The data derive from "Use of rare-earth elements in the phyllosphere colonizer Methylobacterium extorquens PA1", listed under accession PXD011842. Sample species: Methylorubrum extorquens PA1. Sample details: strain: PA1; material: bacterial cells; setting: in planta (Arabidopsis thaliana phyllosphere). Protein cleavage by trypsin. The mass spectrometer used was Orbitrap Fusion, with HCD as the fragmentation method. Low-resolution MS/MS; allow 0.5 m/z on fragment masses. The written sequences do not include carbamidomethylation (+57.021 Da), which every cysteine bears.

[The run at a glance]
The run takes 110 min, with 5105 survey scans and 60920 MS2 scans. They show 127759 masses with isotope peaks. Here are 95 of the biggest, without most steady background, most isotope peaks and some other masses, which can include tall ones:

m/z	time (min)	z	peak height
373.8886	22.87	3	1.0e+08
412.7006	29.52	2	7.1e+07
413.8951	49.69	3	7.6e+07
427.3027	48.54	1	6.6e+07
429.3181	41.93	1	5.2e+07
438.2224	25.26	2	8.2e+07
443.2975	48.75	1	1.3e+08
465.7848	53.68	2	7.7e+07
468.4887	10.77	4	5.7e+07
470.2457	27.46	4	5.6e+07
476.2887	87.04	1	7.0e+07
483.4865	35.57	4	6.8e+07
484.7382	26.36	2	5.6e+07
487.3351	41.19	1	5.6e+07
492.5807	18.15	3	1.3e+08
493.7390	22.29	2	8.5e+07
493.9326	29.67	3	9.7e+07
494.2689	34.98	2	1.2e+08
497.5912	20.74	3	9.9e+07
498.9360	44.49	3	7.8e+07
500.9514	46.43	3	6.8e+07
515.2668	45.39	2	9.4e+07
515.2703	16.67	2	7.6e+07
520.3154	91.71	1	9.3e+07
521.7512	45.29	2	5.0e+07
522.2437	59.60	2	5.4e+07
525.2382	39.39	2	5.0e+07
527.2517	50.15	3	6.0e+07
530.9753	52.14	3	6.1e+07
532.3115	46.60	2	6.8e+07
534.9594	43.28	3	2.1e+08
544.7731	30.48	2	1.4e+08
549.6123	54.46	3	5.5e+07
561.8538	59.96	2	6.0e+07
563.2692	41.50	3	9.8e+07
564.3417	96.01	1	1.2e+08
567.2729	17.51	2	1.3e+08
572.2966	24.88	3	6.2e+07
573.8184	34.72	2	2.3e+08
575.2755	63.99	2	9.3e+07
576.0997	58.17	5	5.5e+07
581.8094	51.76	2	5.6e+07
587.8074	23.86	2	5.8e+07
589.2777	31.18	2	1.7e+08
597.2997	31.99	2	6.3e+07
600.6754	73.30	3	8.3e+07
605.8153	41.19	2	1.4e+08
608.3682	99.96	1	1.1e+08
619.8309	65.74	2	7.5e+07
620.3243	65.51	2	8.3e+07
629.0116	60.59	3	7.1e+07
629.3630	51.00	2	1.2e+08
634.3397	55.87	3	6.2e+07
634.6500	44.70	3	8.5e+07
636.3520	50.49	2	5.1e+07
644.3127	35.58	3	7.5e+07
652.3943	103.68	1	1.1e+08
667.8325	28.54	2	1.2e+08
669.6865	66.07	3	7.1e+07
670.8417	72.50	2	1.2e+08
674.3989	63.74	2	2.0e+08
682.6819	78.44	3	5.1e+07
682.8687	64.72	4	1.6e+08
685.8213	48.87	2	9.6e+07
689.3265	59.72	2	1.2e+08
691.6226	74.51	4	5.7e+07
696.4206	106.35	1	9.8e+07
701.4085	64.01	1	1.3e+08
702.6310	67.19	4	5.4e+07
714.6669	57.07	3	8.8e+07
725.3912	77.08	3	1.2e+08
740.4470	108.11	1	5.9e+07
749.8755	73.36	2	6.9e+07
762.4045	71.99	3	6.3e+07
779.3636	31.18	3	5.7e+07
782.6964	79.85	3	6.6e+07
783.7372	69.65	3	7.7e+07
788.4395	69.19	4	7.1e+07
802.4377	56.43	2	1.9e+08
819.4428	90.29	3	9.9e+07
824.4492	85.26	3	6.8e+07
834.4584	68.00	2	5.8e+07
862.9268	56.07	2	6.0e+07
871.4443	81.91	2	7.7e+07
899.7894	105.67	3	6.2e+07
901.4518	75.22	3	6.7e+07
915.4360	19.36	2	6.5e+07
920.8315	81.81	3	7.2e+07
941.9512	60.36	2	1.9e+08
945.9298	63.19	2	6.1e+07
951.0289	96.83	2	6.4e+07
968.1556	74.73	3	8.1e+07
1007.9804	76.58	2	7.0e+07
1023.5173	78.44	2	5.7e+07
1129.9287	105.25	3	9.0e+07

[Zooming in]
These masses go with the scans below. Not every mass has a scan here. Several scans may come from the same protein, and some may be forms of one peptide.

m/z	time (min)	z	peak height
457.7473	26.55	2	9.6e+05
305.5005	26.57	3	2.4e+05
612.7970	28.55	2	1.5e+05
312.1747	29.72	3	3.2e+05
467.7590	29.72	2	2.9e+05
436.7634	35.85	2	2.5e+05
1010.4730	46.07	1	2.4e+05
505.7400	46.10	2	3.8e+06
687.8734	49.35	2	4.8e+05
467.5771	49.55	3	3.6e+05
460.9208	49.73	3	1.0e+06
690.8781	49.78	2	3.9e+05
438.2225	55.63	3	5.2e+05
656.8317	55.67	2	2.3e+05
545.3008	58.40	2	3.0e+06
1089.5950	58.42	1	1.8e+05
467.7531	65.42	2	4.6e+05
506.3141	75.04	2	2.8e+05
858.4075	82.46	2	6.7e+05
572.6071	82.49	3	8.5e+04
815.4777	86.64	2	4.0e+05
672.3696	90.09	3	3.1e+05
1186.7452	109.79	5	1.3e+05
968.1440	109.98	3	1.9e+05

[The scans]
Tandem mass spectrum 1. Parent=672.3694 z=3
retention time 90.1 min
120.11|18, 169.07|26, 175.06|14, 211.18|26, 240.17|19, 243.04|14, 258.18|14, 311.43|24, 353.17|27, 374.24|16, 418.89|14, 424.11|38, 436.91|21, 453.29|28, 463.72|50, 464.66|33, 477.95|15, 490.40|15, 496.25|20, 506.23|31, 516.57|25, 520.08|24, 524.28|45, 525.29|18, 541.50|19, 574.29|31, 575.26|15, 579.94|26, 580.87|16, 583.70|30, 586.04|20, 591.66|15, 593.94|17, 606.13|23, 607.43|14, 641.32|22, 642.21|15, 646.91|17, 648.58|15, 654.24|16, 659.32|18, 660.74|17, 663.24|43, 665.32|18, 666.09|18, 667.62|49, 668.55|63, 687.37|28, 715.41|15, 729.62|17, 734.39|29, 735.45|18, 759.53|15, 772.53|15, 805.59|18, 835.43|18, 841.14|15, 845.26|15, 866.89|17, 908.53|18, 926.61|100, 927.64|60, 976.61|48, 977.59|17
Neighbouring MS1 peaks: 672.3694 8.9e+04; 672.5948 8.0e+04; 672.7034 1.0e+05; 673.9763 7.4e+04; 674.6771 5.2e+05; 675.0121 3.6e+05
First choice: HDATVPLLELPAALAEQAR [high, 99%]
Protein: 2-oxoglutarate-dependent ethylene/succinate-forming enzyme (BK022_21490, A0A1S1P1W7, Methylorubrum extorquens)
Peak labels:
120.11|18 <?>, 169.07|26 <?>, 175.06|14 <y1>, 211.18|26 <?>, 240.17|19 <?>, 243.04|14 <?>, 258.18|14 <?>, 311.43|24 <b6(2+)>, 353.17|27 <?>, 374.24|16 <y3>, 418.89|14 <?>, 424.11|38 <b8(2+)>, 436.91|21 <?>, 453.29|28 <?>, 463.72|50 <y9(2+)>, 464.66|33 <?>, 477.95|15 <?>, 490.40|15 <?>, 496.25|20 <a5>, 506.23|31 <b5-H2O>, 516.57|25 <?>, 520.08|24 <?>, 524.28|45 <b5>, 525.29|18 <b5 M+1>, 541.50|19 <?>, 574.29|31 <y5>, 575.26|15 <y5 M+1>, 579.94|26 <?>, 580.87|16 <?>, 583.70|30 <?>, 586.04|20 <?>, 591.66|15 <?>, 593.94|17 <b11(2+)>, 606.13|23 <?>, 607.43|14 <?>, 641.32|22 <y12(2+)>, 642.21|15 <?>, 646.91|17 <?>, 648.58|15 <?>, 654.24|16 <?>, 659.32|18 <?>, 660.74|17 <?>, 663.24|43 <?>, 665.32|18 <?>, 666.09|18 <?>, 667.62|49 <?>, 668.55|63 <?>, 687.37|28 <y6>, 715.41|15 <?>, 729.62|17 <?>, 734.39|29 <b7>, 735.45|18 <b7 M+1>, 759.53|15 <?>, 772.53|15 <?>, 805.59|18 <?>, 835.43|18 <?>, 841.14|15 <?>, 845.26|15 <?>, 866.89|17 <?>, 908.53|18 <?>, 926.61|100 <y9>, 927.64|60 <y9 M+1>, 976.61|48 <b9>, 977.59|17 <b9 M+1>

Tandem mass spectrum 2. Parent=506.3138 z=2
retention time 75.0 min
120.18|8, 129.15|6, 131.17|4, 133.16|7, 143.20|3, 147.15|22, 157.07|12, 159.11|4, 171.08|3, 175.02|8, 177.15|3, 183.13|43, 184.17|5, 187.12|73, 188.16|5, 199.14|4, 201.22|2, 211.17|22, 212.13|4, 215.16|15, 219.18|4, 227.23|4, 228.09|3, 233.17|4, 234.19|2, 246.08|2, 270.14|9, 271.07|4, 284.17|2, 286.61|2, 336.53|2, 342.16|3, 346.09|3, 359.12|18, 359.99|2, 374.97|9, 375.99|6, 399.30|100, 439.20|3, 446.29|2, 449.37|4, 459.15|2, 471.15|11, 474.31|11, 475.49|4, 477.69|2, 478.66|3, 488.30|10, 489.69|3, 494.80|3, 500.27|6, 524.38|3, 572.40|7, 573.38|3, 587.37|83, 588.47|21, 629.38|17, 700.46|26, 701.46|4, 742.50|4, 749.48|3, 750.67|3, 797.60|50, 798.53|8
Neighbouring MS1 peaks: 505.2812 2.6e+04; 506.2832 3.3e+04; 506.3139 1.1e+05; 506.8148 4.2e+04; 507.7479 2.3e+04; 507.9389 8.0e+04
First choice: TLPILDLAR [high, 99%]
Protein: 2-oxoglutarate-dependent ethylene/succinate-forming enzyme (BK022_21490, A0A1S1P1W7, Methylorubrum extorquens)
Peak labels:
120.18|8 <?>, 129.15|6 <?>, 131.17|4 <?>, 133.16|7 <?>, 143.20|3 <?>, 147.15|22 <?>, 157.07|12 <y1-H2O>, 159.11|4 <?>, 171.08|3 <?>, 175.02|8 <?>, 177.15|3 <?>, 183.13|43 <?>, 184.17|5 <?>, 187.12|73 <a2>, 188.16|5 <?>, 199.14|4 <?>, 201.22|2 <?>, 211.17|22 <?>, 212.13|4 <?>, 215.16|15 <b2>, 219.18|4 <?>, 227.23|4 <?>, 228.09|3 <?>, 233.17|4 <?>, 234.19|2 <?>, 246.08|2 <y2>, 270.14|9 <?>, 271.07|4 <?>, 284.17|2 <a3>, 286.61|2 <?>, 336.53|2 <?>, 342.16|3 <?>, 346.09|3 <?>, 359.12|18 <y3>, 359.99|2 <y3 M+1>, 374.97|9 <?>, 375.99|6 <?>, 399.30|100 <y7(2+)>, 439.20|3 <?>, 446.29|2 <?>, 449.37|4 <?>, 459.15|2 <?>, 471.15|11 <?>, 474.31|11 <y4>, 475.49|4 <y4 M+1>, 477.69|2 <?>, 478.66|3 <?>, 488.30|10 <?>, 489.69|3 <?>, 494.80|3 <?>, 500.27|6 <?>, 524.38|3 <?>, 572.40|7 <?>, 573.38|3 <?>, 587.37|83 <y5>, 588.47|21 <y5 M+1>, 629.38|17 <?>, 700.46|26 <y6>, 701.46|4 <y6 M+1>, 742.50|4 <?>, 749.48|3 <?>, 750.67|3 <?>, 797.60|50 <y7>, 798.53|8 <y7 M+1>

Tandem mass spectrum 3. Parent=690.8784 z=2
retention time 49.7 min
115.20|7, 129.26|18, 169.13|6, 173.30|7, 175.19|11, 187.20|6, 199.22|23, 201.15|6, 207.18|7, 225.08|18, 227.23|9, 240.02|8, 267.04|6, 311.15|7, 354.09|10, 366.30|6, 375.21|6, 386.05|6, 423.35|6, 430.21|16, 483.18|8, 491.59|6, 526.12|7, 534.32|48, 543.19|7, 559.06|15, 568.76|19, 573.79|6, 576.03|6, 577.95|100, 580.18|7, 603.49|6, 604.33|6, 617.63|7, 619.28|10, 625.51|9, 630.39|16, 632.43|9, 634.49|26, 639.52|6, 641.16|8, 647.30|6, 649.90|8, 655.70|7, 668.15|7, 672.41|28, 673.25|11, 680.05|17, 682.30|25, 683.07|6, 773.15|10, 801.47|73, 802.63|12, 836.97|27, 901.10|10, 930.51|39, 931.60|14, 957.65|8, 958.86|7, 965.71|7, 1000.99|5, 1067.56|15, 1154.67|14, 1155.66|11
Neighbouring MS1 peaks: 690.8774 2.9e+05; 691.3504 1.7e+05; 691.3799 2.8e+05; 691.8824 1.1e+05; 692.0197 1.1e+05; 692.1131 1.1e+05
First choice: LLSHEELEAALR [high, 99%]
Protein: Pyrroloquinoline-quinone synthase (pqqCD, A0A2N9ATT5, Methylorubrum extorquens)
Peak labels:
115.20|7 <?>, 129.26|18 <?>, 169.13|6 <?>, 173.30|7 <?>, 175.19|11 <y1>, 187.20|6 <?>, 199.22|23 <a2>, 201.15|6 <?>, 207.18|7 <?>, 225.08|18 <?>, 227.23|9 <b2>, 240.02|8 <?>, 267.04|6 <?>, 311.15|7 <?>, 354.09|10 <?>, 366.30|6 <?>, 375.21|6 <?>, 386.05|6 <?>, 423.35|6 <a4>, 430.21|16 <y4>, 483.18|8 <?>, 491.59|6 <?>, 526.12|7 <?>, 534.32|48 <y9(2+)>, 543.19|7 <?>, 559.06|15 <?>, 568.76|19 <y10-H2O(2+)>, 573.79|6 <?>, 576.03|6 <?>, 577.95|100 <y10(2+)>, 580.18|7 <b5>, 603.49|6 <?>, 604.33|6 <?>, 617.63|7 <?>, 619.28|10 <?>, 625.51|9 <y11-H2O(2+)>, 630.39|16 <?>, 632.43|9 <?>, 634.49|26 <y11(2+)>, 639.52|6 <?>, 641.16|8 <?>, 647.30|6 <?>, 649.90|8 <?>, 655.70|7 <?>, 668.15|7 <?>, 672.41|28 <y6>, 673.25|11 <y6 M+1>, 680.05|17 <?>, 682.30|25 <?>, 683.07|6 <?>, 773.15|10 <?>, 801.47|73 <y7>, 802.63|12 <y7 M+1>, 836.97|27 <?>, 901.10|10 <?>, 930.51|39 <y8>, 931.60|14 <y8 M+1>, 957.65|8 <?>, 958.86|7 <?>, 965.71|7 <?>, 1000.99|5 <?>, 1067.56|15 <y9>, 1154.67|14 <y10>, 1155.66|11 <y10 M+1>

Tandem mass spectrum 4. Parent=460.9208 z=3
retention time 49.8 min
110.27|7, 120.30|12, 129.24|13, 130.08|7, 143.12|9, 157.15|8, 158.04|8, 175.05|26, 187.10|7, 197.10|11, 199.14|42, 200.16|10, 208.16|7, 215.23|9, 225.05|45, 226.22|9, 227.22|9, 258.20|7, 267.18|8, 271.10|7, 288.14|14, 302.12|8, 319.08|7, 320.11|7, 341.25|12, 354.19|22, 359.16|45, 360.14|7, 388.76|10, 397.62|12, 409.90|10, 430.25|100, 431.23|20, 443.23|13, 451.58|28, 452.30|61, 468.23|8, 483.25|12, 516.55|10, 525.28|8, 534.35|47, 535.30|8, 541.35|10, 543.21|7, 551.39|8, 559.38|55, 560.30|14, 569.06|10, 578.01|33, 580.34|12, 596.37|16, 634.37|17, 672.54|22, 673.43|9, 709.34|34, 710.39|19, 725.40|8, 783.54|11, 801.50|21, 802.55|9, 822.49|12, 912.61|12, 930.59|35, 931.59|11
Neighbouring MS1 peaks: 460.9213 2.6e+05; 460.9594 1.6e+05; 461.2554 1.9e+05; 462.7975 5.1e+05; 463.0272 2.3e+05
Same neutral mass as scan 3, at another charge and at about the same time. Recurring here: that scan's y1, y4, y6, y7, y8, y9(2+), y10(2+) and y11(2+).
First choice: LLSHEELEAALR [high, 99%]
Protein: Pyrroloquinoline-quinone synthase (pqqCD, A0A2N9ATT5, Methylorubrum extorquens)
Peak labels:
110.27|7 <immonium H>, 120.30|12 <?>, 129.24|13 <?>, 130.08|7 <?>, 143.12|9 <?>, 157.15|8 <y1-H2O>, 158.04|8 <?>, 175.05|26 <y1>, 187.10|7 <?>, 197.10|11 <?>, 199.14|42 <a2>, 200.16|10 <?>, 208.16|7 <?>, 215.23|9 <?>, 225.05|45 <?>, 226.22|9 <?>, 227.22|9 <b2>, 258.20|7 <?>, 267.18|8 <?>, 271.10|7 <?>, 288.14|14 <y2>, 302.12|8 <?>, 319.08|7 <?>, 320.11|7 <?>, 341.25|12 <y3-H2O>, 354.19|22 <?>, 359.16|45 <y3>, 360.14|7 <y3 M+1>, 388.76|10 <?>, 397.62|12 <?>, 409.90|10 <?>, 430.25|100 <y4>, 431.23|20 <y4 M+1>, 443.23|13 <?>, 451.58|28 <?>, 452.30|61 <?>, 468.23|8 <?>, 483.25|12 <?>, 516.55|10 <?>, 525.28|8 <y9-H2O(2+)>, 534.35|47 <y9(2+)>, 535.30|8 <?>, 541.35|10 <y5-H2O>, 543.21|7 <?>, 551.39|8 <?>, 559.38|55 <y5>, 560.30|14 <y5 M+1>, 569.06|10 <?>, 578.01|33 <y10(2+)>, 580.34|12 <b5>, 596.37|16 <?>, 634.37|17 <y11(2+)>, 672.54|22 <y6>, 673.43|9 <y6 M+1>, 709.34|34 <b6>, 710.39|19 <b6 M+1>, 725.40|8 <?>, 783.54|11 <?>, 801.50|21 <y7>, 802.55|9 <y7 M+1>, 822.49|12 <b7>, 912.61|12 <?>, 930.59|35 <y8>, 931.59|11 <y8 M+1>

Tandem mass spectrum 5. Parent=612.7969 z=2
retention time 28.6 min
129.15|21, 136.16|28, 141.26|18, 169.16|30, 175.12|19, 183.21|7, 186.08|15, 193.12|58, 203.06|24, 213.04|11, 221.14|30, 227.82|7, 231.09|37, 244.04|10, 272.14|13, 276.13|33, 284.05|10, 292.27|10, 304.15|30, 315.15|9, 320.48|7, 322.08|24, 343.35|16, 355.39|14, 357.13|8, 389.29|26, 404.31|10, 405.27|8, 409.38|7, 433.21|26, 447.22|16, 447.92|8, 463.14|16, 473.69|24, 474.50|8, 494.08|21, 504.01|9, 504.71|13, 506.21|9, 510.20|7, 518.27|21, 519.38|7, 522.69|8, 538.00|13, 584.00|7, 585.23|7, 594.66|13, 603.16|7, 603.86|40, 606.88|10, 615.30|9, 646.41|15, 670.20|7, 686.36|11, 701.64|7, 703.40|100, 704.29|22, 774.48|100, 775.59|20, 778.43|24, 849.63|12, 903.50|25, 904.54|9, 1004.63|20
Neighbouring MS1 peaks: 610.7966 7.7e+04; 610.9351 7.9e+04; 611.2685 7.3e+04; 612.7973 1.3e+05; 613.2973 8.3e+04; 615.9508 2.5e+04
First choice: GYTEAGQEITR [high, 99%]
Protein: 2-oxoglutarate-dependent ethylene/succinate-forming enzyme (BK022_21490, A0A1S1P1W7, Methylorubrum extorquens)
Peak labels:
129.15|21 <?>, 136.16|28 <immonium Y>, 141.26|18 <?>, 169.16|30 <?>, 175.12|19 <y1>, 183.21|7 <?>, 186.08|15 <?>, 193.12|58 <a2>, 203.06|24 <b2-H2O>, 213.04|11 <?>, 221.14|30 <b2>, 227.82|7 <?>, 231.09|37 <?>, 244.04|10 <?>, 272.14|13 <?>, 276.13|33 <y2>, 284.05|10 <?>, 292.27|10 <?>, 304.15|30 <b3-H2O>, 315.15|9 <?>, 320.48|7 <?>, 322.08|24 <b3>, 343.35|16 <?>, 355.39|14 <?>, 357.13|8 <?>, 389.29|26 <y3>, 404.31|10 <?>, 405.27|8 <?>, 409.38|7 <?>, 433.21|26 <b4-H2O>, 447.22|16 <?>, 447.92|8 <?>, 463.14|16 <?>, 473.69|24 <?>, 474.50|8 <?>, 494.08|21 <?>, 504.01|9 <?>, 504.71|13 <?>, 506.21|9 <?>, 510.20|7 <?>, 518.27|21 <y4>, 519.38|7 <y4 M+1>, 522.69|8 <?>, 538.00|13 <?>, 584.00|7 <?>, 585.23|7 <?>, 594.66|13 <?>, 603.16|7 <?>, 603.86|40 <precursor-H2O(2+)>, 606.88|10 <?>, 615.30|9 <?>, 646.41|15 <y5>, 670.20|7 <?>, 686.36|11 <y6-NH3>, 701.64|7 <?>, 703.40|100 <y6>, 704.29|22 <y6 M+1>, 774.48|100 <y7>, 775.59|20 <y7 M+1>, 778.43|24 <?>, 849.63|12 <?>, 903.50|25 <y8>, 904.54|9 <y8 M+1>, 1004.63|20 <y9>

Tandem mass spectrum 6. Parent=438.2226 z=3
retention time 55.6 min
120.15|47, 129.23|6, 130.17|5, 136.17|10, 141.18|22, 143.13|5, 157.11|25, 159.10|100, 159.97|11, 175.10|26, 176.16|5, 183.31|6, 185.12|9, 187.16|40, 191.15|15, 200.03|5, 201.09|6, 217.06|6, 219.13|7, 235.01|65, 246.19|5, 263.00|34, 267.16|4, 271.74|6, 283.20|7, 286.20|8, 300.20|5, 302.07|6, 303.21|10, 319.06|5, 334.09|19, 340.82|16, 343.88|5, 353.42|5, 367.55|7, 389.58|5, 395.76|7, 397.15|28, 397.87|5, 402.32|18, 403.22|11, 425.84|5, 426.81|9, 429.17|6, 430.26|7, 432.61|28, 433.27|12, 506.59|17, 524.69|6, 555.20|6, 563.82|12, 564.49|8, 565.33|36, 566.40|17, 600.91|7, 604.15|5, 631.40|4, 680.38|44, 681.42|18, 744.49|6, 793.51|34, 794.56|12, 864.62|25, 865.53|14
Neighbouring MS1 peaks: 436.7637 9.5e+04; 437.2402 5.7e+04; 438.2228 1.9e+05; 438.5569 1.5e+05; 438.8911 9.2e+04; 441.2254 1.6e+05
First choice: DADFALDYVKR [high, 99%]
Protein: Pyrroloquinoline-quinone synthase (pqqCD, A0A2N9ATT5, Methylorubrum extorquens)
Peak labels:
120.15|47 <immonium F>, 129.23|6 <?>, 130.17|5 <?>, 136.17|10 <immonium Y>, 141.18|22 <?>, 143.13|5 <?>, 157.11|25 <y1-H2O>, 159.10|100 <a2>, 159.97|11 <?>, 175.10|26 <y1>, 176.16|5 <?>, 183.31|6 <?>, 185.12|9 <?>, 187.16|40 <b2>, 191.15|15 <?>, 200.03|5 <?>, 201.09|6 <?>, 217.06|6 <?>, 219.13|7 <?>, 235.01|65 <?>, 246.19|5 <?>, 263.00|34 <?>, 267.16|4 <?>, 271.74|6 <?>, 283.20|7 <?>, 286.20|8 <y2-NH3>, 300.20|5 <?>, 302.07|6 <b3>, 303.21|10 <y2>, 319.06|5 <?>, 334.09|19 <?>, 340.82|16 <y5(2+)>, 343.88|5 <?>, 353.42|5 <?>, 367.55|7 <?>, 389.58|5 <?>, 395.76|7 <?>, 397.15|28 <y6(2+)>, 397.87|5 <?>, 402.32|18 <y3>, 403.22|11 <?>, 425.84|5 <?>, 426.81|9 <?>, 429.17|6 <?>, 430.26|7 <?>, 432.61|28 <?>, 433.27|12 <?>, 506.59|17 <y8(2+)>, 524.69|6 <?>, 555.20|6 <?>, 563.82|12 <y9(2+)>, 564.49|8 <?>, 565.33|36 <y4>, 566.40|17 <y4 M+1>, 600.91|7 <?>, 604.15|5 <?>, 631.40|4 <?>, 680.38|44 <y5>, 681.42|18 <y5 M+1>, 744.49|6 <?>, 793.51|34 <y6>, 794.56|12 <y6 M+1>, 864.62|25 <y7>, 865.53|14 <y7 M+1>

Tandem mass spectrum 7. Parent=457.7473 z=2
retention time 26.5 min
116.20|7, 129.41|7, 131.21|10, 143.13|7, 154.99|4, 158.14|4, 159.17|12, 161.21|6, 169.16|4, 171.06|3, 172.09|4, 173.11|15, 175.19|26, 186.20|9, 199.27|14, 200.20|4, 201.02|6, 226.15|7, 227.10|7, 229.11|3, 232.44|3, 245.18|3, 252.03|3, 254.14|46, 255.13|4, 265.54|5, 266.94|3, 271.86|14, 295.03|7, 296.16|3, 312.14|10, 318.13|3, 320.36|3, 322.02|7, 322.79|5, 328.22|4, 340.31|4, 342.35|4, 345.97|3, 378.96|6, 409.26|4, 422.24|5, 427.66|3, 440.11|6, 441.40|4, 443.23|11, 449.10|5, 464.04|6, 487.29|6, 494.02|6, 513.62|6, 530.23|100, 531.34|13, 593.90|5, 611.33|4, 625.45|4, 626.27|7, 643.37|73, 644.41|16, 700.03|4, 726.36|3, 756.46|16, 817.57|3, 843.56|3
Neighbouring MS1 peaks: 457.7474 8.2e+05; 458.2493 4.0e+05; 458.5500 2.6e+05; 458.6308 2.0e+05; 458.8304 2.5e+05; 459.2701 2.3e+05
First choice: ASILSMHR [high, 99%]
Protein: Uncharacterized protein (BK022_05800, A0A1S1P321, Methylorubrum extorquens)
Peak labels:
116.20|7 <?>, 129.41|7 <?>, 131.21|10 <a2>, 143.13|7 <?>, 154.99|4 <?>, 158.14|4 <y1-NH3>, 159.17|12 <b2>, 161.21|6 <?>, 169.16|4 <?>, 171.06|3 <?>, 172.09|4 <?>, 173.11|15 <?>, 175.19|26 <y1>, 186.20|9 <?>, 199.27|14 <?>, 200.20|4 <?>, 201.02|6 <?>, 226.15|7 <?>, 227.10|7 <?>, 229.11|3 <?>, 232.44|3 <?>, 245.18|3 <?>, 252.03|3 <?>, 254.14|46 <b3-H2O>, 255.13|4 <?>, 265.54|5 <?>, 266.94|3 <?>, 271.86|14 <?>, 295.03|7 <?>, 296.16|3 <?>, 312.14|10 <y2>, 318.13|3 <?>, 320.36|3 <?>, 322.02|7 <?>, 322.79|5 <?>, 328.22|4 <?>, 340.31|4 <?>, 342.35|4 <?>, 345.97|3 <?>, 378.96|6 <?>, 409.26|4 <?>, 422.24|5 <?>, 427.66|3 <?>, 440.11|6 <?>, 441.40|4 <?>, 443.23|11 <y3>, 449.10|5 <?>, 464.04|6 <?>, 487.29|6 <?>, 494.02|6 <?>, 513.62|6 <?>, 530.23|100 <y4>, 531.34|13 <y4 M+1>, 593.90|5 <?>, 611.33|4 <?>, 625.45|4 <?>, 626.27|7 <?>, 643.37|73 <y5>, 644.41|16 <y5 M+1>, 700.03|4 <?>, 726.36|3 <?>, 756.46|16 <y6>, 817.57|3 <?>, 843.56|3 <y7>

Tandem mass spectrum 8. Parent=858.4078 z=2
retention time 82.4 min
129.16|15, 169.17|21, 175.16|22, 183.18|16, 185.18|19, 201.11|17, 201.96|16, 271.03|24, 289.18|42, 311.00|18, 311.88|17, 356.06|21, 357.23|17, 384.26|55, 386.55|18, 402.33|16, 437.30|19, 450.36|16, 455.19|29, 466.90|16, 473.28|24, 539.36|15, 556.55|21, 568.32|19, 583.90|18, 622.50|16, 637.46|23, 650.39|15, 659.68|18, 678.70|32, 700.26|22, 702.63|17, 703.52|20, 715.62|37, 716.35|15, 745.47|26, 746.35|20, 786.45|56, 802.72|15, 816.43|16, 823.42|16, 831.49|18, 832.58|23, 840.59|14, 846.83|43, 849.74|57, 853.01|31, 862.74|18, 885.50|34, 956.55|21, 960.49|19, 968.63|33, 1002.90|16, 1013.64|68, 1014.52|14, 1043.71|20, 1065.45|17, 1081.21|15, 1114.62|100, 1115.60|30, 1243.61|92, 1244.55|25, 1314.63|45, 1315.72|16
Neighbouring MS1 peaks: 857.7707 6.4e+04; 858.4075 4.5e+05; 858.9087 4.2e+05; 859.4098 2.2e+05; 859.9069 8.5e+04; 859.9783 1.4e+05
First choice: SGGSLAETGAVAFMFDR [high, 99%]
Protein: Probable transcriptional regulatory protein Mchl_0946 (Mchl_0946, B7L273, Methylorubrum extorquens)
Peak labels:
129.16|15 <?>, 169.17|21 <?>, 175.16|22 <y1>, 183.18|16 <?>, 185.18|19 <?>, 201.11|17 <?>, 201.96|16 <?>, 271.03|24 <?>, 289.18|42 <b4>, 311.00|18 <?>, 311.88|17 <?>, 356.06|21 <?>, 357.23|17 <?>, 384.26|55 <b5-H2O>, 386.55|18 <?>, 402.33|16 <b5>, 437.30|19 <y3>, 450.36|16 <?>, 455.19|29 <b6-H2O>, 466.90|16 <?>, 473.28|24 <b6>, 539.36|15 <?>, 556.55|21 <?>, 568.32|19 <y4>, 583.90|18 <?>, 622.50|16 <y11(2+)>, 637.46|23 <?>, 650.39|15 <?>, 659.68|18 <?>, 678.70|32 <?>, 700.26|22 <?>, 702.63|17 <?>, 703.52|20 <b8>, 715.62|37 <?>, 716.35|15 <?>, 745.47|26 <?>, 746.35|20 <?>, 786.45|56 <y6>, 802.72|15 <?>, 816.43|16 <?>, 823.42|16 <?>, 831.49|18 <b10>, 832.58|23 <?>, 840.59|14 <?>, 846.83|43 <?>, 849.74|57 <precursor-H2O(2+)>, 853.01|31 <?>, 862.74|18 <?>, 885.50|34 <y7>, 956.55|21 <y8>, 960.49|19 <?>, 968.63|33 <?>, 1002.90|16 <?>, 1013.64|68 <y9>, 1014.52|14 <y9 M+1>, 1043.71|20 <?>, 1065.45|17 <?>, 1081.21|15 <?>, 1114.62|100 <y10>, 1115.60|30 <y10 M+1>, 1243.61|92 <y11>, 1244.55|25 <y11 M+1>, 1314.63|45 <y12>, 1315.72|16 <y12 M+1>

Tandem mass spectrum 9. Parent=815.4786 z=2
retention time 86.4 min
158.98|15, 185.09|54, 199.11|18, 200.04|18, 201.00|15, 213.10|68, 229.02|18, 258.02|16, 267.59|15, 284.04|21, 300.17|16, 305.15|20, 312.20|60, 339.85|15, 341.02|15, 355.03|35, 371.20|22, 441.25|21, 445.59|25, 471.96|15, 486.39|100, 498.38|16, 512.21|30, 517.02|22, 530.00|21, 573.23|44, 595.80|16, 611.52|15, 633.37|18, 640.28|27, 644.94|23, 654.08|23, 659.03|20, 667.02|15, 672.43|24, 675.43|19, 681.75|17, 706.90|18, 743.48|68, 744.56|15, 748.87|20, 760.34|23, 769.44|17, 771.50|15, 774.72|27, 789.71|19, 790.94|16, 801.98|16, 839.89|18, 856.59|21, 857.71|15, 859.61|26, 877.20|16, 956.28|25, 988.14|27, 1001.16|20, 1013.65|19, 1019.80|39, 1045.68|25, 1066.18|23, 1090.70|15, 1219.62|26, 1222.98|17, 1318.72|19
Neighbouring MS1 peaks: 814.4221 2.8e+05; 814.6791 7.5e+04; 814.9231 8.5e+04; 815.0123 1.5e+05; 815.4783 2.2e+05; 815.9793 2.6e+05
First choice: VLVVEAYIAVSPLEK [high, 99%]
Protein: Uncharacterized protein (BK022_05800, A0A1S1P321, Methylorubrum extorquens)
Peak labels:
158.98|15 <?>, 185.09|54 <a2>, 199.11|18 <?>, 200.04|18 <?>, 201.00|15 <?>, 213.10|68 <b2>, 229.02|18 <?>, 258.02|16 <?>, 267.59|15 <?>, 284.04|21 <?>, 300.17|16 <?>, 305.15|20 <?>, 312.20|60 <b3>, 339.85|15 <?>, 341.02|15 <?>, 355.03|35 <?>, 371.20|22 <y3-H2O>, 441.25|21 <?>, 445.59|25 <?>, 471.96|15 <?>, 486.39|100 <y4>, 498.38|16 <?>, 512.21|30 <?>, 517.02|22 <?>, 530.00|21 <?>, 573.23|44 <y5>, 595.80|16 <?>, 611.52|15 <b6>, 633.37|18 <?>, 640.28|27 <?>, 644.94|23 <?>, 654.08|23 <?>, 659.03|20 <?>, 667.02|15 <?>, 672.43|24 <y6>, 675.43|19 <?>, 681.75|17 <?>, 706.90|18 <?>, 743.48|68 <y7>, 744.56|15 <y7 M+1>, 748.87|20 <?>, 760.34|23 <?>, 769.44|17 <?>, 771.50|15 <?>, 774.72|27 <?>, 789.71|19 <?>, 790.94|16 <?>, 801.98|16 <?>, 839.89|18 <?>, 856.59|21 <y8>, 857.71|15 <?>, 859.61|26 <?>, 877.20|16 <?>, 956.28|25 <?>, 988.14|27 <?>, 1001.16|20 <?>, 1013.65|19 <?>, 1019.80|39 <y9>, 1045.68|25 <?>, 1066.18|23 <?>, 1090.70|15 <y10>, 1219.62|26 <y11>, 1222.98|17 <?>, 1318.72|19 <y12>

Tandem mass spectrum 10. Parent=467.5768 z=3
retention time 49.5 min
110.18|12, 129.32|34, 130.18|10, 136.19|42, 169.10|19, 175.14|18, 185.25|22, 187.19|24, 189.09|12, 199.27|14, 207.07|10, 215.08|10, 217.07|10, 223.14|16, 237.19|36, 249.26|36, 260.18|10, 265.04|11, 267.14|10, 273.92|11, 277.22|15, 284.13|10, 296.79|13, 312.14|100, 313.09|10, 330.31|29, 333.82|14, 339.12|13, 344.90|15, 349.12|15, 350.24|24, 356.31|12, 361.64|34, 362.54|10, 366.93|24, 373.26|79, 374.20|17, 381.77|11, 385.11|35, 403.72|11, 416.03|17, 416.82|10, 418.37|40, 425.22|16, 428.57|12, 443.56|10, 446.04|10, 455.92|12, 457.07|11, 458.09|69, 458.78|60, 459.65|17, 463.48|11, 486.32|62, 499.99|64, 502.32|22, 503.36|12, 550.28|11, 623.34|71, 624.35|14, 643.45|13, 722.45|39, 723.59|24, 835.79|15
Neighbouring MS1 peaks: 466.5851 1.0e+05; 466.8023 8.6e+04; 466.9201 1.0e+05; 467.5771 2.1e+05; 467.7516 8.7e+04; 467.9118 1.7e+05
First choice: EGDTYIVHLPTR [high, 99%]
Protein: SPOR domain-containing protein (BK022_16450, A0A1S1P7B6, Methylorubrum extorquens)
Peak labels:
110.18|12 <immonium H>, 129.32|34 <?>, 130.18|10 <?>, 136.19|42 <immonium Y>, 169.10|19 <b2-H2O>, 175.14|18 <y1>, 185.25|22 <?>, 187.19|24 <y3(2+) or b2>, 189.09|12 <?>, 199.27|14 <?>, 207.07|10 <?>, 215.08|10 <?>, 217.07|10 <?>, 223.14|16 <?>, 237.19|36 <?>, 249.26|36 <?>, 260.18|10 <?>, 265.04|11 <?>, 267.14|10 <?>, 273.92|11 <?>, 277.22|15 <?>, 284.13|10 <b3-H2O>, 296.79|13 <?>, 312.14|100 <?>, 313.09|10 <?>, 330.31|29 <?>, 333.82|14 <?>, 339.12|13 <?>, 344.90|15 <?>, 349.12|15 <?>, 350.24|24 <?>, 356.31|12 <?>, 361.64|34 <y6(2+)>, 362.54|10 <?>, 366.93|24 <?>, 373.26|79 <y3>, 374.20|17 <y3 M+1>, 381.77|11 <?>, 385.11|35 <b4-H2O>, 403.72|11 <?>, 416.03|17 <?>, 416.82|10 <?>, 418.37|40 <y7(2+)>, 425.22|16 <?>, 428.57|12 <?>, 443.56|10 <?>, 446.04|10 <?>, 455.92|12 <?>, 457.07|11 <?>, 458.09|69 <b8(2+)>, 458.78|60 <?>, 459.65|17 <?>, 463.48|11 <?>, 486.32|62 <y4>, 499.99|64 <y8(2+)>, 502.32|22 <?>, 503.36|12 <?>, 550.28|11 <y9(2+)>, 623.34|71 <y5>, 624.35|14 <y5 M+1>, 643.45|13 <?>, 722.45|39 <y6>, 723.59|24 <?>, 835.79|15 <?>

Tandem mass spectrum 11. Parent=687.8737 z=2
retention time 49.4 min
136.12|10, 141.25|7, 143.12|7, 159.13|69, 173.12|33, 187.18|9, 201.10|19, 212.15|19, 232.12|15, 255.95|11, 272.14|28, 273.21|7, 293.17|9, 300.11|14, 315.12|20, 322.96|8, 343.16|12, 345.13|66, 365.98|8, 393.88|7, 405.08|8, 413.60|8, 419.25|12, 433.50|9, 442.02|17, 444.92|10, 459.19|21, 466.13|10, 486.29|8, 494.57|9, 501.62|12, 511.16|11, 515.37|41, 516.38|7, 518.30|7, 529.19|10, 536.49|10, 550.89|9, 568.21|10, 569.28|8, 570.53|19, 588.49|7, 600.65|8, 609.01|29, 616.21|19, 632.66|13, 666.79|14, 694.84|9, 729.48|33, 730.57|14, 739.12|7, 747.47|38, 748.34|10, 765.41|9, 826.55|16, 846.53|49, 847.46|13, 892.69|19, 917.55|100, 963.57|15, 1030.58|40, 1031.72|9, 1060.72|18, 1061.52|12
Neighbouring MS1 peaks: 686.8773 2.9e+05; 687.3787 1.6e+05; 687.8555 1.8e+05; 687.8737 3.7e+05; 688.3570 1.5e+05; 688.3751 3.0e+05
First choice: SAWIAVDVTKER [high, 99%]
Protein: Uncharacterized protein (BK022_05800, A0A1S1P321, Methylorubrum extorquens)
Peak labels:
136.12|10 <?>, 141.25|7 <b2-H2O>, 143.12|7 <?>, 159.13|69 <?>, 173.12|33 <?>, 187.18|9 <?>, 201.10|19 <?>, 212.15|19 <?>, 232.12|15 <?>, 255.95|11 <?>, 272.14|28 <?>, 273.21|7 <?>, 293.17|9 <?>, 300.11|14 <?>, 315.12|20 <?>, 322.96|8 <?>, 343.16|12 <?>, 345.13|66 <b3>, 365.98|8 <?>, 393.88|7 <?>, 405.08|8 <?>, 413.60|8 <?>, 419.25|12 <?>, 433.50|9 <?>, 442.02|17 <?>, 444.92|10 <?>, 459.19|21 <?>, 466.13|10 <?>, 486.29|8 <?>, 494.57|9 <?>, 501.62|12 <?>, 511.16|11 <?>, 515.37|41 <y4-H2O>, 516.38|7 <?>, 518.30|7 <?>, 529.19|10 <b5>, 536.49|10 <b10(2+)>, 550.89|9 <?>, 568.21|10 <?>, 569.28|8 <?>, 570.53|19 <?>, 588.49|7 <?>, 600.65|8 <?>, 609.01|29 <y10(2+)>, 616.21|19 <?>, 632.66|13 <?>, 666.79|14 <?>, 694.84|9 <?>, 729.48|33 <?>, 730.57|14 <?>, 739.12|7 <?>, 747.47|38 <y6>, 748.34|10 <y6 M+1>, 765.41|9 <?>, 826.55|16 <?>, 846.53|49 <y7>, 847.46|13 <y7 M+1>, 892.69|19 <?>, 917.55|100 <y8>, 963.57|15 <?>, 1030.58|40 <y9>, 1031.72|9 <y9 M+1>, 1060.72|18 <?>, 1061.52|12 <?>

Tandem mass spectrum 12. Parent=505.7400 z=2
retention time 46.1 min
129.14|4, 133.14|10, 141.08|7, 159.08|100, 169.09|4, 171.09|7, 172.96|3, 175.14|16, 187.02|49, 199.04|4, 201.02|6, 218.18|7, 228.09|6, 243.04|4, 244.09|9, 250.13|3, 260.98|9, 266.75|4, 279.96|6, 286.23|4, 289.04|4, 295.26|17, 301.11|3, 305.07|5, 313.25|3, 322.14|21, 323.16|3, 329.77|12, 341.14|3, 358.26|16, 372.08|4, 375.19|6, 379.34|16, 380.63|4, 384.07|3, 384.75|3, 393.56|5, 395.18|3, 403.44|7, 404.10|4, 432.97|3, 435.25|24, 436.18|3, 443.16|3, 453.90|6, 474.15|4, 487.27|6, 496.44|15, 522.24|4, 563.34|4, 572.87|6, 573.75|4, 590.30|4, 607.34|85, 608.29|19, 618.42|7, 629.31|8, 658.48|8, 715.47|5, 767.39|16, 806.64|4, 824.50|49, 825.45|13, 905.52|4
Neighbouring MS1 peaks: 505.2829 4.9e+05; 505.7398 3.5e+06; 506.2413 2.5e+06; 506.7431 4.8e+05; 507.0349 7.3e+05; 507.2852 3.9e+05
First choice: DAGCTALFR [high, 99%]
Protein: Uncharacterized protein (BK022_05800, A0A1S1P321, Methylorubrum extorquens)
Peak labels:
129.14|4 <?>, 133.14|10 <?>, 141.08|7 <?>, 159.08|100 <a2>, 169.09|4 <b2-H2O>, 171.09|7 <?>, 172.96|3 <?>, 175.14|16 <y1>, 187.02|49 <b2>, 199.04|4 <?>, 201.02|6 <?>, 218.18|7 <?>, 228.09|6 <?>, 243.04|4 <?>, 244.09|9 <b3>, 250.13|3 <?>, 260.98|9 <?>, 266.75|4 <?>, 279.96|6 <?>, 286.23|4 <?>, 289.04|4 <?>, 295.26|17 <y5-H2O(2+)>, 301.11|3 <?>, 305.07|5 <?>, 313.25|3 <?>, 322.14|21 <y2>, 323.16|3 <?>, 329.77|12 <?>, 341.14|3 <?>, 358.26|16 <?>, 372.08|4 <?>, 375.19|6 <?>, 379.34|16 <?>, 380.63|4 <?>, 384.07|3 <?>, 384.75|3 <?>, 393.56|5 <?>, 395.18|3 <?>, 403.44|7 <?>, 404.10|4 <b4>, 432.97|3 <?>, 435.25|24 <y3>, 436.18|3 <y3 M+1>, 443.16|3 <?>, 453.90|6 <?>, 474.15|4 <?>, 487.27|6 <?>, 496.44|15 <?>, 522.24|4 <?>, 563.34|4 <?>, 572.87|6 <?>, 573.75|4 <?>, 590.30|4 <y5-NH3>, 607.34|85 <y5>, 608.29|19 <y5 M+1>, 618.42|7 <?>, 629.31|8 <?>, 658.48|8 <?>, 715.47|5 <?>, 767.39|16 <y6>, 806.64|4 <?>, 824.50|49 <y7>, 825.45|13 <y7 M+1>, 905.52|4 <?>

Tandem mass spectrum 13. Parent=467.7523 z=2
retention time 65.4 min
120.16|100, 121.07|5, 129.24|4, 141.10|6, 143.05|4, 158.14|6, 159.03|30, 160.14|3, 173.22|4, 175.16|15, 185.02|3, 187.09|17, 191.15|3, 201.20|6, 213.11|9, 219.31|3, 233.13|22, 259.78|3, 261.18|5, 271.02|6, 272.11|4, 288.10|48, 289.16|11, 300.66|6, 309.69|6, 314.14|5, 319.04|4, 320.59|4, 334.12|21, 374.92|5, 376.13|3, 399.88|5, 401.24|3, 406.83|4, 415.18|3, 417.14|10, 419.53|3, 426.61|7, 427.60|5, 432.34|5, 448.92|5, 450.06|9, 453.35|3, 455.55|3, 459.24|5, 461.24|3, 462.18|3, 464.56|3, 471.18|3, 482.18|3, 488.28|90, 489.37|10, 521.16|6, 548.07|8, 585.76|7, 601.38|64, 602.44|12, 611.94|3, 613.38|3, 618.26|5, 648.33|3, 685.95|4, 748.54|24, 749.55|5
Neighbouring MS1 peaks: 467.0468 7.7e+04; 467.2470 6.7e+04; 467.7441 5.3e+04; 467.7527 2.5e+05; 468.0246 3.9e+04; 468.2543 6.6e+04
First choice: DAFLAELR [high, 99%]
Protein: 2-oxoglutarate-dependent ethylene/succinate-forming enzyme (BK022_21490, A0A1S1P1W7, Methylorubrum extorquens)
Peak labels:
120.16|100 <immonium F>, 121.07|5 <?>, 129.24|4 <?>, 141.10|6 <?>, 143.05|4 <?>, 158.14|6 <y1-NH3>, 159.03|30 <a2>, 160.14|3 <?>, 173.22|4 <?>, 175.16|15 <y1>, 185.02|3 <?>, 187.09|17 <b2>, 191.15|3 <?>, 201.20|6 <?>, 213.11|9 <?>, 219.31|3 <?>, 233.13|22 <?>, 259.78|3 <?>, 261.18|5 <?>, 271.02|6 <?>, 272.11|4 <?>, 288.10|48 <y2>, 289.16|11 <?>, 300.66|6 <?>, 309.69|6 <?>, 314.14|5 <?>, 319.04|4 <?>, 320.59|4 <?>, 334.12|21 <b3>, 374.92|5 <?>, 376.13|3 <?>, 399.88|5 <?>, 401.24|3 <?>, 406.83|4 <?>, 415.18|3 <?>, 417.14|10 <y3>, 419.53|3 <?>, 426.61|7 <?>, 427.60|5 <?>, 432.34|5 <?>, 448.92|5 <?>, 450.06|9 <?>, 453.35|3 <?>, 455.55|3 <?>, 459.24|5 <?>, 461.24|3 <?>, 462.18|3 <?>, 464.56|3 <?>, 471.18|3 <?>, 482.18|3 <?>, 488.28|90 <y4>, 489.37|10 <y4 M+1>, 521.16|6 <?>, 548.07|8 <?>, 585.76|7 <?>, 601.38|64 <y5>, 602.44|12 <y5 M+1>, 611.94|3 <?>, 613.38|3 <?>, 618.26|5 <?>, 648.33|3 <?>, 685.95|4 <?>, 748.54|24 <y6>, 749.55|5 <y6 M+1>

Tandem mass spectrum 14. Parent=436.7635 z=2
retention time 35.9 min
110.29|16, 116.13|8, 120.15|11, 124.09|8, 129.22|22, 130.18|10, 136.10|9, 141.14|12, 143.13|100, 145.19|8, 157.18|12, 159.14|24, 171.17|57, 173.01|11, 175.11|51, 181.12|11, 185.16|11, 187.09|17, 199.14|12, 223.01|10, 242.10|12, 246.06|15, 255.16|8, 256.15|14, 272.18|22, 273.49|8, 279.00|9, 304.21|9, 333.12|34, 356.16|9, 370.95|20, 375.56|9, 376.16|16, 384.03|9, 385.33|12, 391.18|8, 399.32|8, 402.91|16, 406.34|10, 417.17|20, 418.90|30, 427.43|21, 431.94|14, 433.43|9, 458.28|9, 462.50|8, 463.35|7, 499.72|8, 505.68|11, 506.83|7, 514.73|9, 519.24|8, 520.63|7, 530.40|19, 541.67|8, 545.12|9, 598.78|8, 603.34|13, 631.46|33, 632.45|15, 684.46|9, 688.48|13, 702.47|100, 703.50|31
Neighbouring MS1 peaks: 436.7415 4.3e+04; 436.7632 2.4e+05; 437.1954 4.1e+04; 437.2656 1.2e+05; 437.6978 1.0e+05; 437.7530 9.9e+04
First choice: AVATLIER [high, 99%]
Protein: Tetratricopeptide repeat protein (KEC54_15415, A0AAX3W939, Methylorubrum extorquens)
Peak labels:
110.29|16 <?>, 116.13|8 <?>, 120.15|11 <?>, 124.09|8 <?>, 129.22|22 <?>, 130.18|10 <?>, 136.10|9 <?>, 141.14|12 <?>, 143.13|100 <a2>, 145.19|8 <?>, 157.18|12 <y1-H2O>, 159.14|24 <?>, 171.17|57 <b2>, 173.01|11 <?>, 175.11|51 <y1>, 181.12|11 <?>, 185.16|11 <?>, 187.09|17 <?>, 199.14|12 <?>, 223.01|10 <?>, 242.10|12 <b3>, 246.06|15 <?>, 255.16|8 <?>, 256.15|14 <?>, 272.18|22 <?>, 273.49|8 <?>, 279.00|9 <?>, 304.21|9 <y2>, 333.12|34 <?>, 356.16|9 <?>, 370.95|20 <?>, 375.56|9 <?>, 376.16|16 <?>, 384.03|9 <?>, 385.33|12 <?>, 391.18|8 <?>, 399.32|8 <y3-H2O>, 402.91|16 <?>, 406.34|10 <?>, 417.17|20 <y3>, 418.90|30 <?>, 427.43|21 <?>, 431.94|14 <?>, 433.43|9 <?>, 458.28|9 <?>, 462.50|8 <?>, 463.35|7 <?>, 499.72|8 <?>, 505.68|11 <?>, 506.83|7 <?>, 514.73|9 <?>, 519.24|8 <?>, 520.63|7 <?>, 530.40|19 <y4>, 541.67|8 <?>, 545.12|9 <?>, 598.78|8 <?>, 603.34|13 <?>, 631.46|33 <y5>, 632.45|15 <y5 M+1>, 684.46|9 <y6-H2O>, 688.48|13 <?>, 702.47|100 <y6>, 703.50|31 <y6 M+1>

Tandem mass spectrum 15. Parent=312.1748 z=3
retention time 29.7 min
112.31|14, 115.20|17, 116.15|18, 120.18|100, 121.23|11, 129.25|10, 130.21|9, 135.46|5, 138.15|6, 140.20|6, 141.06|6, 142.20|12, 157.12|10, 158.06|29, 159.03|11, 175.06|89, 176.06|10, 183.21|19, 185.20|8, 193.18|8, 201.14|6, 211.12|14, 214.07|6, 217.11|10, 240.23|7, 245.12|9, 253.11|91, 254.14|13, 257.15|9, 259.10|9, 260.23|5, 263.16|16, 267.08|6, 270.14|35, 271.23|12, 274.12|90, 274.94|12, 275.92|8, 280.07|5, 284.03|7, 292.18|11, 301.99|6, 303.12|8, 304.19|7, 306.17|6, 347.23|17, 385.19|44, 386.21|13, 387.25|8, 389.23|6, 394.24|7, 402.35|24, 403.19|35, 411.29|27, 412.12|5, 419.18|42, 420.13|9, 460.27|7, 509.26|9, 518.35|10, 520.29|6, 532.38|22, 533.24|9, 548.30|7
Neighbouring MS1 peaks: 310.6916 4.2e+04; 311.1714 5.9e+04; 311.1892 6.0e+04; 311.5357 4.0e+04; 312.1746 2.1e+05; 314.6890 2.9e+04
First choice: LRFDEVR [high, 99%]
Protein: Pyrroloquinoline-quinone synthase (pqqCD, A0A2N9ATT5, Methylorubrum extorquens)
Peak labels:
112.31|14 <?>, 115.20|17 <?>, 116.15|18 <?>, 120.18|100 <immonium F>, 121.23|11 <?>, 129.25|10 <?>, 130.21|9 <?>, 135.46|5 <?>, 138.15|6 <?>, 140.20|6 <?>, 141.06|6 <?>, 142.20|12 <?>, 157.12|10 <?>, 158.06|29 <y1-NH3>, 159.03|11 <?>, 175.06|89 <y1>, 176.06|10 <?>, 183.21|19 <?>, 185.20|8 <?>, 193.18|8 <?>, 201.14|6 <?>, 211.12|14 <?>, 214.07|6 <?>, 217.11|10 <?>, 240.23|7 <?>, 245.12|9 <?>, 253.11|91 <b2-NH3>, 254.14|13 <?>, 257.15|9 <y2-NH3>, 259.10|9 <?>, 260.23|5 <?>, 263.16|16 <?>, 267.08|6 <?>, 270.14|35 <b2>, 271.23|12 <?>, 274.12|90 <y2>, 274.94|12 <?>, 275.92|8 <?>, 280.07|5 <?>, 284.03|7 <?>, 292.18|11 <?>, 301.99|6 <?>, 303.12|8 <?>, 304.19|7 <?>, 306.17|6 <?>, 347.23|17 <?>, 385.19|44 <y3-H2O>, 386.21|13 <y3-H2O M+1>, 387.25|8 <?>, 389.23|6 <a3>, 394.24|7 <?>, 402.35|24 <?>, 403.19|35 <y3>, 411.29|27 <y6(2+)>, 412.12|5 <?>, 419.18|42 <?>, 420.13|9 <?>, 460.27|7 <?>, 509.26|9 <?>, 518.35|10 <?>, 520.29|6 <?>, 532.38|22 <?>, 533.24|9 <?>, 548.30|7 <?>

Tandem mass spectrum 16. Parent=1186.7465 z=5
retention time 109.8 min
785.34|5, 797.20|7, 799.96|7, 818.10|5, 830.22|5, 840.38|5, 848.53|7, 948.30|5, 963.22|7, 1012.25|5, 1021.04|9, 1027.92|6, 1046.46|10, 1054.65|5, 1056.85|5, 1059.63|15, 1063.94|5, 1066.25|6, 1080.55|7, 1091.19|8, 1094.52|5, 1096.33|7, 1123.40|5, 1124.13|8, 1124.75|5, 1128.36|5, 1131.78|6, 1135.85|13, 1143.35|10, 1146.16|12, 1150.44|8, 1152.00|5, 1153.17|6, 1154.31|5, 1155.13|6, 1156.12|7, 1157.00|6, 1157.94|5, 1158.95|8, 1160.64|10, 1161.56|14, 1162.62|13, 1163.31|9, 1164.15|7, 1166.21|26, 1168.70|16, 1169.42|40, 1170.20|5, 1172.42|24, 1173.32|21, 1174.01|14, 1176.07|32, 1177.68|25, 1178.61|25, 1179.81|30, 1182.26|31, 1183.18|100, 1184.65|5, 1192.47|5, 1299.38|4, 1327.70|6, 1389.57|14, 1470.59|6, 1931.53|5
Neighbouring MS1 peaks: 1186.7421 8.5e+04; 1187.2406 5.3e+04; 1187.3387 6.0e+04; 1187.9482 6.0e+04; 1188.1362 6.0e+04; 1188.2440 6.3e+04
First choice: unidentified

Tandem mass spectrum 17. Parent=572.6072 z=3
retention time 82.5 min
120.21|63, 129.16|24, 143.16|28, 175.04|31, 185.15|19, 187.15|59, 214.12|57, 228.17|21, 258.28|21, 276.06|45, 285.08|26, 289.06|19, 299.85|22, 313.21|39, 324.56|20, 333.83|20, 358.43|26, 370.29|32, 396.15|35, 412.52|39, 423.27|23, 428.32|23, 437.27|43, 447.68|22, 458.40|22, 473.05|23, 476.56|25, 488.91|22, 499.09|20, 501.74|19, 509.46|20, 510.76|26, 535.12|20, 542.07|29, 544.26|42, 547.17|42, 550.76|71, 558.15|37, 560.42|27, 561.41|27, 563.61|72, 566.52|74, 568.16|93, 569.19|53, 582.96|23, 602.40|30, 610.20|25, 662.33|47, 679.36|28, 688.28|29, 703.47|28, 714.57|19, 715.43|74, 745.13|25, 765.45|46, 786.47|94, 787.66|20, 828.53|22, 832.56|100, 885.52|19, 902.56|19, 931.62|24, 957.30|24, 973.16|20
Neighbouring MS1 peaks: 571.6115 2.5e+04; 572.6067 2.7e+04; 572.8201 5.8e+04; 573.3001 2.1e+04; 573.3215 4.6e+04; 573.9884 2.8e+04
Same neutral mass as scan 8, in a different charge state and at about the same time. The peaks in common include that scan's b4, b8, y1, y3, y6 and y7.
First choice: SGGSLAETGAVAFMFDR [high, 99%]
Protein: Probable transcriptional regulatory protein Mchl_0946 (Mchl_0946, B7L273, Methylorubrum extorquens)
Peak labels:
120.21|63 <immonium F>, 129.16|24 <?>, 143.16|28 <?>, 175.04|31 <y1>, 185.15|19 <?>, 187.15|59 <?>, 214.12|57 <?>, 228.17|21 <?>, 258.28|21 <?>, 276.06|45 <?>, 285.08|26 <?>, 289.06|19 <b4>, 299.85|22 <?>, 313.21|39 <?>, 324.56|20 <?>, 333.83|20 <?>, 358.43|26 <y5(2+)>, 370.29|32 <?>, 396.15|35 <?>, 412.52|39 <?>, 423.27|23 <?>, 428.32|23 <?>, 437.27|43 <y3>, 447.68|22 <?>, 458.40|22 <?>, 473.05|23 <?>, 476.56|25 <?>, 488.91|22 <?>, 499.09|20 <?>, 501.74|19 <?>, 509.46|20 <?>, 510.76|26 <?>, 535.12|20 <?>, 542.07|29 <?>, 544.26|42 <?>, 547.17|42 <?>, 550.76|71 <?>, 558.15|37 <y10(2+)>, 560.42|27 <?>, 561.41|27 <?>, 563.61|72 <?>, 566.52|74 <?>, 568.16|93 <?>, 569.19|53 <?>, 582.96|23 <?>, 602.40|30 <b7>, 610.20|25 <?>, 662.33|47 <?>, 679.36|28 <?>, 688.28|29 <?>, 703.47|28 <b8>, 714.57|19 <y13(2+)>, 715.43|74 <y5>, 745.13|25 <?>, 765.45|46 <?>, 786.47|94 <y6>, 787.66|20 <y6 M+1>, 828.53|22 <?>, 832.56|100 <?>, 885.52|19 <y7>, 902.56|19 <?>, 931.62|24 <?>, 957.30|24 <?>, 973.16|20 <?>

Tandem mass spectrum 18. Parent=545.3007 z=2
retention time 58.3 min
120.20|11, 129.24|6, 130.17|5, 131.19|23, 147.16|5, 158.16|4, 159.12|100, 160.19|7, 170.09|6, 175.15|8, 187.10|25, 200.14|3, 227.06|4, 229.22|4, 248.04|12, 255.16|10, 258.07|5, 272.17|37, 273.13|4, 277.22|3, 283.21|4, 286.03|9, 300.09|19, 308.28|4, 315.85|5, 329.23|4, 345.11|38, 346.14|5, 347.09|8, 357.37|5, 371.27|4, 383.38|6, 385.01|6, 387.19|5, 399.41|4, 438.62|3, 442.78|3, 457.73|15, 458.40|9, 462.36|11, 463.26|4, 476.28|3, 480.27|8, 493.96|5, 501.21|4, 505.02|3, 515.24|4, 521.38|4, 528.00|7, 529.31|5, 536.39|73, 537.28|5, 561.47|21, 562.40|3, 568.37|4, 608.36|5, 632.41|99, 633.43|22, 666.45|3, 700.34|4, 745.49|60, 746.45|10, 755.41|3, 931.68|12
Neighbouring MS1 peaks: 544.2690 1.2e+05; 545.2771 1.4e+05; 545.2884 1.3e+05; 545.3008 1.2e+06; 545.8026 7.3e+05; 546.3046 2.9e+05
Relative to scan 11, this peptide measures about 285.15 Da lighter. Shared peaks include scan 11's b3 and b5. Shifted by that mass: that scan's y6 to 462.36 (y4 here), y7 to 561.47 (y5 here), y8 to 632.41 (y6 here), y9 to 745.49 (y7 here).
First choice: SAWIAVDVTK [high, 99%]
Protein: Uncharacterized protein (BK022_05800, A0A1S1P321, Methylorubrum extorquens)
Peak labels:
120.20|11 <?>, 129.24|6 <y1-H2O>, 130.17|5 <?>, 131.19|23 <a2>, 147.16|5 <y1>, 158.16|4 <?>, 159.12|100 <?>, 160.19|7 <?>, 170.09|6 <?>, 175.15|8 <?>, 187.10|25 <?>, 200.14|3 <?>, 227.06|4 <?>, 229.22|4 <?>, 248.04|12 <y2>, 255.16|10 <?>, 258.07|5 <?>, 272.17|37 <y5-H2O(2+)>, 273.13|4 <?>, 277.22|3 <?>, 283.21|4 <?>, 286.03|9 <?>, 300.09|19 <?>, 308.28|4 <?>, 315.85|5 <?>, 329.23|4 <y3-H2O>, 345.11|38 <b3>, 346.14|5 <?>, 347.09|8 <?>, 357.37|5 <?>, 371.27|4 <?>, 383.38|6 <?>, 385.01|6 <?>, 387.19|5 <?>, 399.41|4 <?>, 438.62|3 <?>, 442.78|3 <?>, 457.73|15 <?>, 458.40|9 <b4>, 462.36|11 <y4>, 463.26|4 <y4 M+1>, 476.28|3 <?>, 480.27|8 <?>, 493.96|5 <?>, 501.21|4 <?>, 505.02|3 <?>, 515.24|4 <?>, 521.38|4 <?>, 528.00|7 <?>, 529.31|5 <b5>, 536.39|73 <precursor-H2O(2+)>, 537.28|5 <?>, 561.47|21 <y5>, 562.40|3 <y5 M+1>, 568.37|4 <?>, 608.36|5 <?>, 632.41|99 <y6>, 633.43|22 <y6 M+1>, 666.45|3 <?>, 700.34|4 <?>, 745.49|60 <y7>, 746.45|10 <y7 M+1>, 755.41|3 <?>, 931.68|12 <y8>

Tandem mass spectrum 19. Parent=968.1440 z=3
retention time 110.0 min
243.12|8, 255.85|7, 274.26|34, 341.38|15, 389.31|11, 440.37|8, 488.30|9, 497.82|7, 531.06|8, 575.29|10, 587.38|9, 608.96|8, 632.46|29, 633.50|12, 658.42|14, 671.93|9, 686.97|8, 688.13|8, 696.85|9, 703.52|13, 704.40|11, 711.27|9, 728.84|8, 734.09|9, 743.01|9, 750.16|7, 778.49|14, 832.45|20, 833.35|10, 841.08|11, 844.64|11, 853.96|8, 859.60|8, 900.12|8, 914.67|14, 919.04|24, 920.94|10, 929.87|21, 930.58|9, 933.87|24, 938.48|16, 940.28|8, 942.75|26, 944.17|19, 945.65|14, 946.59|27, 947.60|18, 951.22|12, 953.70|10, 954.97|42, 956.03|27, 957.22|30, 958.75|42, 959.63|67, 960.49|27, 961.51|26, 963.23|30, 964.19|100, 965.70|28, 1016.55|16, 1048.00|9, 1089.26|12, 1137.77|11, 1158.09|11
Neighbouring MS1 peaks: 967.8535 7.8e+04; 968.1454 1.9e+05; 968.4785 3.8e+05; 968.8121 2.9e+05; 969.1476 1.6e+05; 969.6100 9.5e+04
First choice: VGVIAFAPDVADADTMLEAAIEAGADDVR [fairly high, 90%]
Protein: Probable transcriptional regulatory protein Mchl_0946 (Mchl_0946, B7L273, Methylorubrum extorquens)
Peak labels:
243.12|8 <?>, 255.85|7 <?>, 274.26|34 <y2>, 341.38|15 <?>, 389.31|11 <y3>, 440.37|8 <b5>, 488.30|9 <?>, 497.82|7 <?>, 531.06|8 <?>, 575.29|10 <y5>, 587.38|9 <b6>, 608.96|8 <y12(2+)>, 632.46|29 <y6>, 633.50|12 <y6 M+1>, 658.42|14 <b7>, 671.93|9 <?>, 686.97|8 <?>, 688.13|8 <?>, 696.85|9 <?>, 703.52|13 <y7>, 704.40|11 <?>, 711.27|9 <?>, 728.84|8 <?>, 734.09|9 <?>, 743.01|9 <?>, 750.16|7 <?>, 778.49|14 <b16-H2O(2+)>, 832.45|20 <y8>, 833.35|10 <y8 M+1>, 841.08|11 <?>, 844.64|11 <?>, 853.96|8 <?>, 859.60|8 <?>, 900.12|8 <?>, 914.67|14 <?>, 919.04|24 <?>, 920.94|10 <?>, 929.87|21 <?>, 930.58|9 <?>, 933.87|24 <?>, 938.48|16 <?>, 940.28|8 <?>, 942.75|26 <?>, 944.17|19 <b19(2+)>, 945.65|14 <y9>, 946.59|27 <?>, 947.60|18 <?>, 951.22|12 <?>, 953.70|10 <?>, 954.97|42 <?>, 956.03|27 <?>, 957.22|30 <?>, 958.75|42 <y19-H2O(2+)>, 959.63|67 <?>, 960.49|27 <?>, 961.51|26 <?>, 963.23|30 <?>, 964.19|100 <?>, 965.70|28 <?>, 1016.55|16 <y10>, 1048.00|9 <?>, 1089.26|12 <?>, 1137.77|11 <?>, 1158.09|11 <?>

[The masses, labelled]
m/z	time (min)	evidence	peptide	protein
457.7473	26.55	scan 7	ASILSMHR	Uncharacterized protein (A0A1S1P321)
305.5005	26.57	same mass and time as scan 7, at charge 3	ASILSMHR	Uncharacterized protein (A0A1S1P321)
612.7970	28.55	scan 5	GYTEAGQEITR	2-oxoglutarate-dependent ethylene/succinate-forming enzyme (A0A1S1P1W7)
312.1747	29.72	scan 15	LRFDEVR	pqqCD
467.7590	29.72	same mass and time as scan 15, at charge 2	LRFDEVR	pqqCD
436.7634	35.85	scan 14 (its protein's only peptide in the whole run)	AVATLIER	Tetratricopeptide repeat protein (A0AAX3W939) (rests on one peptide)
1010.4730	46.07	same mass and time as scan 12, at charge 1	DAGCTALFR	Uncharacterized protein (A0A1S1P321)
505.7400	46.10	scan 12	DAGCTALFR	Uncharacterized protein (A0A1S1P321)
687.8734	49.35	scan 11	SAWIAVDVTKER	Uncharacterized protein (A0A1S1P321)
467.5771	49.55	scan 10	EGDTYIVHLPTR	SPOR domain-containing protein (A0A1S1P7B6)
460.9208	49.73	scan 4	LLSHEELEAALR	pqqCD
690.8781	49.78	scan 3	LLSHEELEAALR	pqqCD
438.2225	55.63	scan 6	DADFALDYVKR	pqqCD
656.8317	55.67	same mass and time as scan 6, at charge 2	DADFALDYVKR	pqqCD
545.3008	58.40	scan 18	SAWIAVDVTK	Uncharacterized protein (A0A1S1P321)
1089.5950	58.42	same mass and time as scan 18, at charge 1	SAWIAVDVTK	Uncharacterized protein (A0A1S1P321)
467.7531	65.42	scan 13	DAFLAELR	2-oxoglutarate-dependent ethylene/succinate-forming enzyme (A0A1S1P1W7)
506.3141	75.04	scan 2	TLPILDLAR	2-oxoglutarate-dependent ethylene/succinate-forming enzyme (A0A1S1P1W7)
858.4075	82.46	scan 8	SGGSLAETGAVAFMFDR	Mchl_0946
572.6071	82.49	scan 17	SGGSLAETGAVAFMFDR	Mchl_0946
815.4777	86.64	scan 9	VLVVEAYIAVSPLEK	Uncharacterized protein (A0A1S1P321)
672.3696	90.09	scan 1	HDATVPLLELPAALAEQAR	2-oxoglutarate-dependent ethylene/succinate-forming enzyme (A0A1S1P1W7)
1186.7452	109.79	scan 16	no label	-
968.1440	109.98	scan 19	VGVIAFAPDVADADTMLEAAIEAGADDVR	Mchl_0946

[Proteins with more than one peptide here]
- Scans 1, 2, 5 and 13: 4 peptides of 2-oxoglutarate-dependent ethylene/succinate-forming enzyme (BK022_21490, A0A1S1P1W7, Methylorubrum extorquens). These scans cover residues 4-12, 21-28, 80-90 and 277-295 of its 301 residues.
- Scans 3, 4, 6 and 15: 3 peptides of Pyrroloquinoline-quinone synthase (pqqCD, A0A2N9ATT5, Methylorubrum extorquens). These scans cover residues 16-27, 197-207 and 298-304 of its 372 residues.
- Scans 7, 9, 11, 12 and 18: 5 peptides of Uncharacterized protein (BK022_05800, A0A1S1P321, Methylorubrum extorquens). These scans cover residues 10-21, 25-39 and 66-82 of its 90 residues.
- Scans 8, 17 and 19: 2 peptides of Probable transcriptional regulatory protein Mchl_0946 (Mchl_0946, B7L273, Methylorubrum extorquens). These scans cover residues 119-164 of its 248 residues.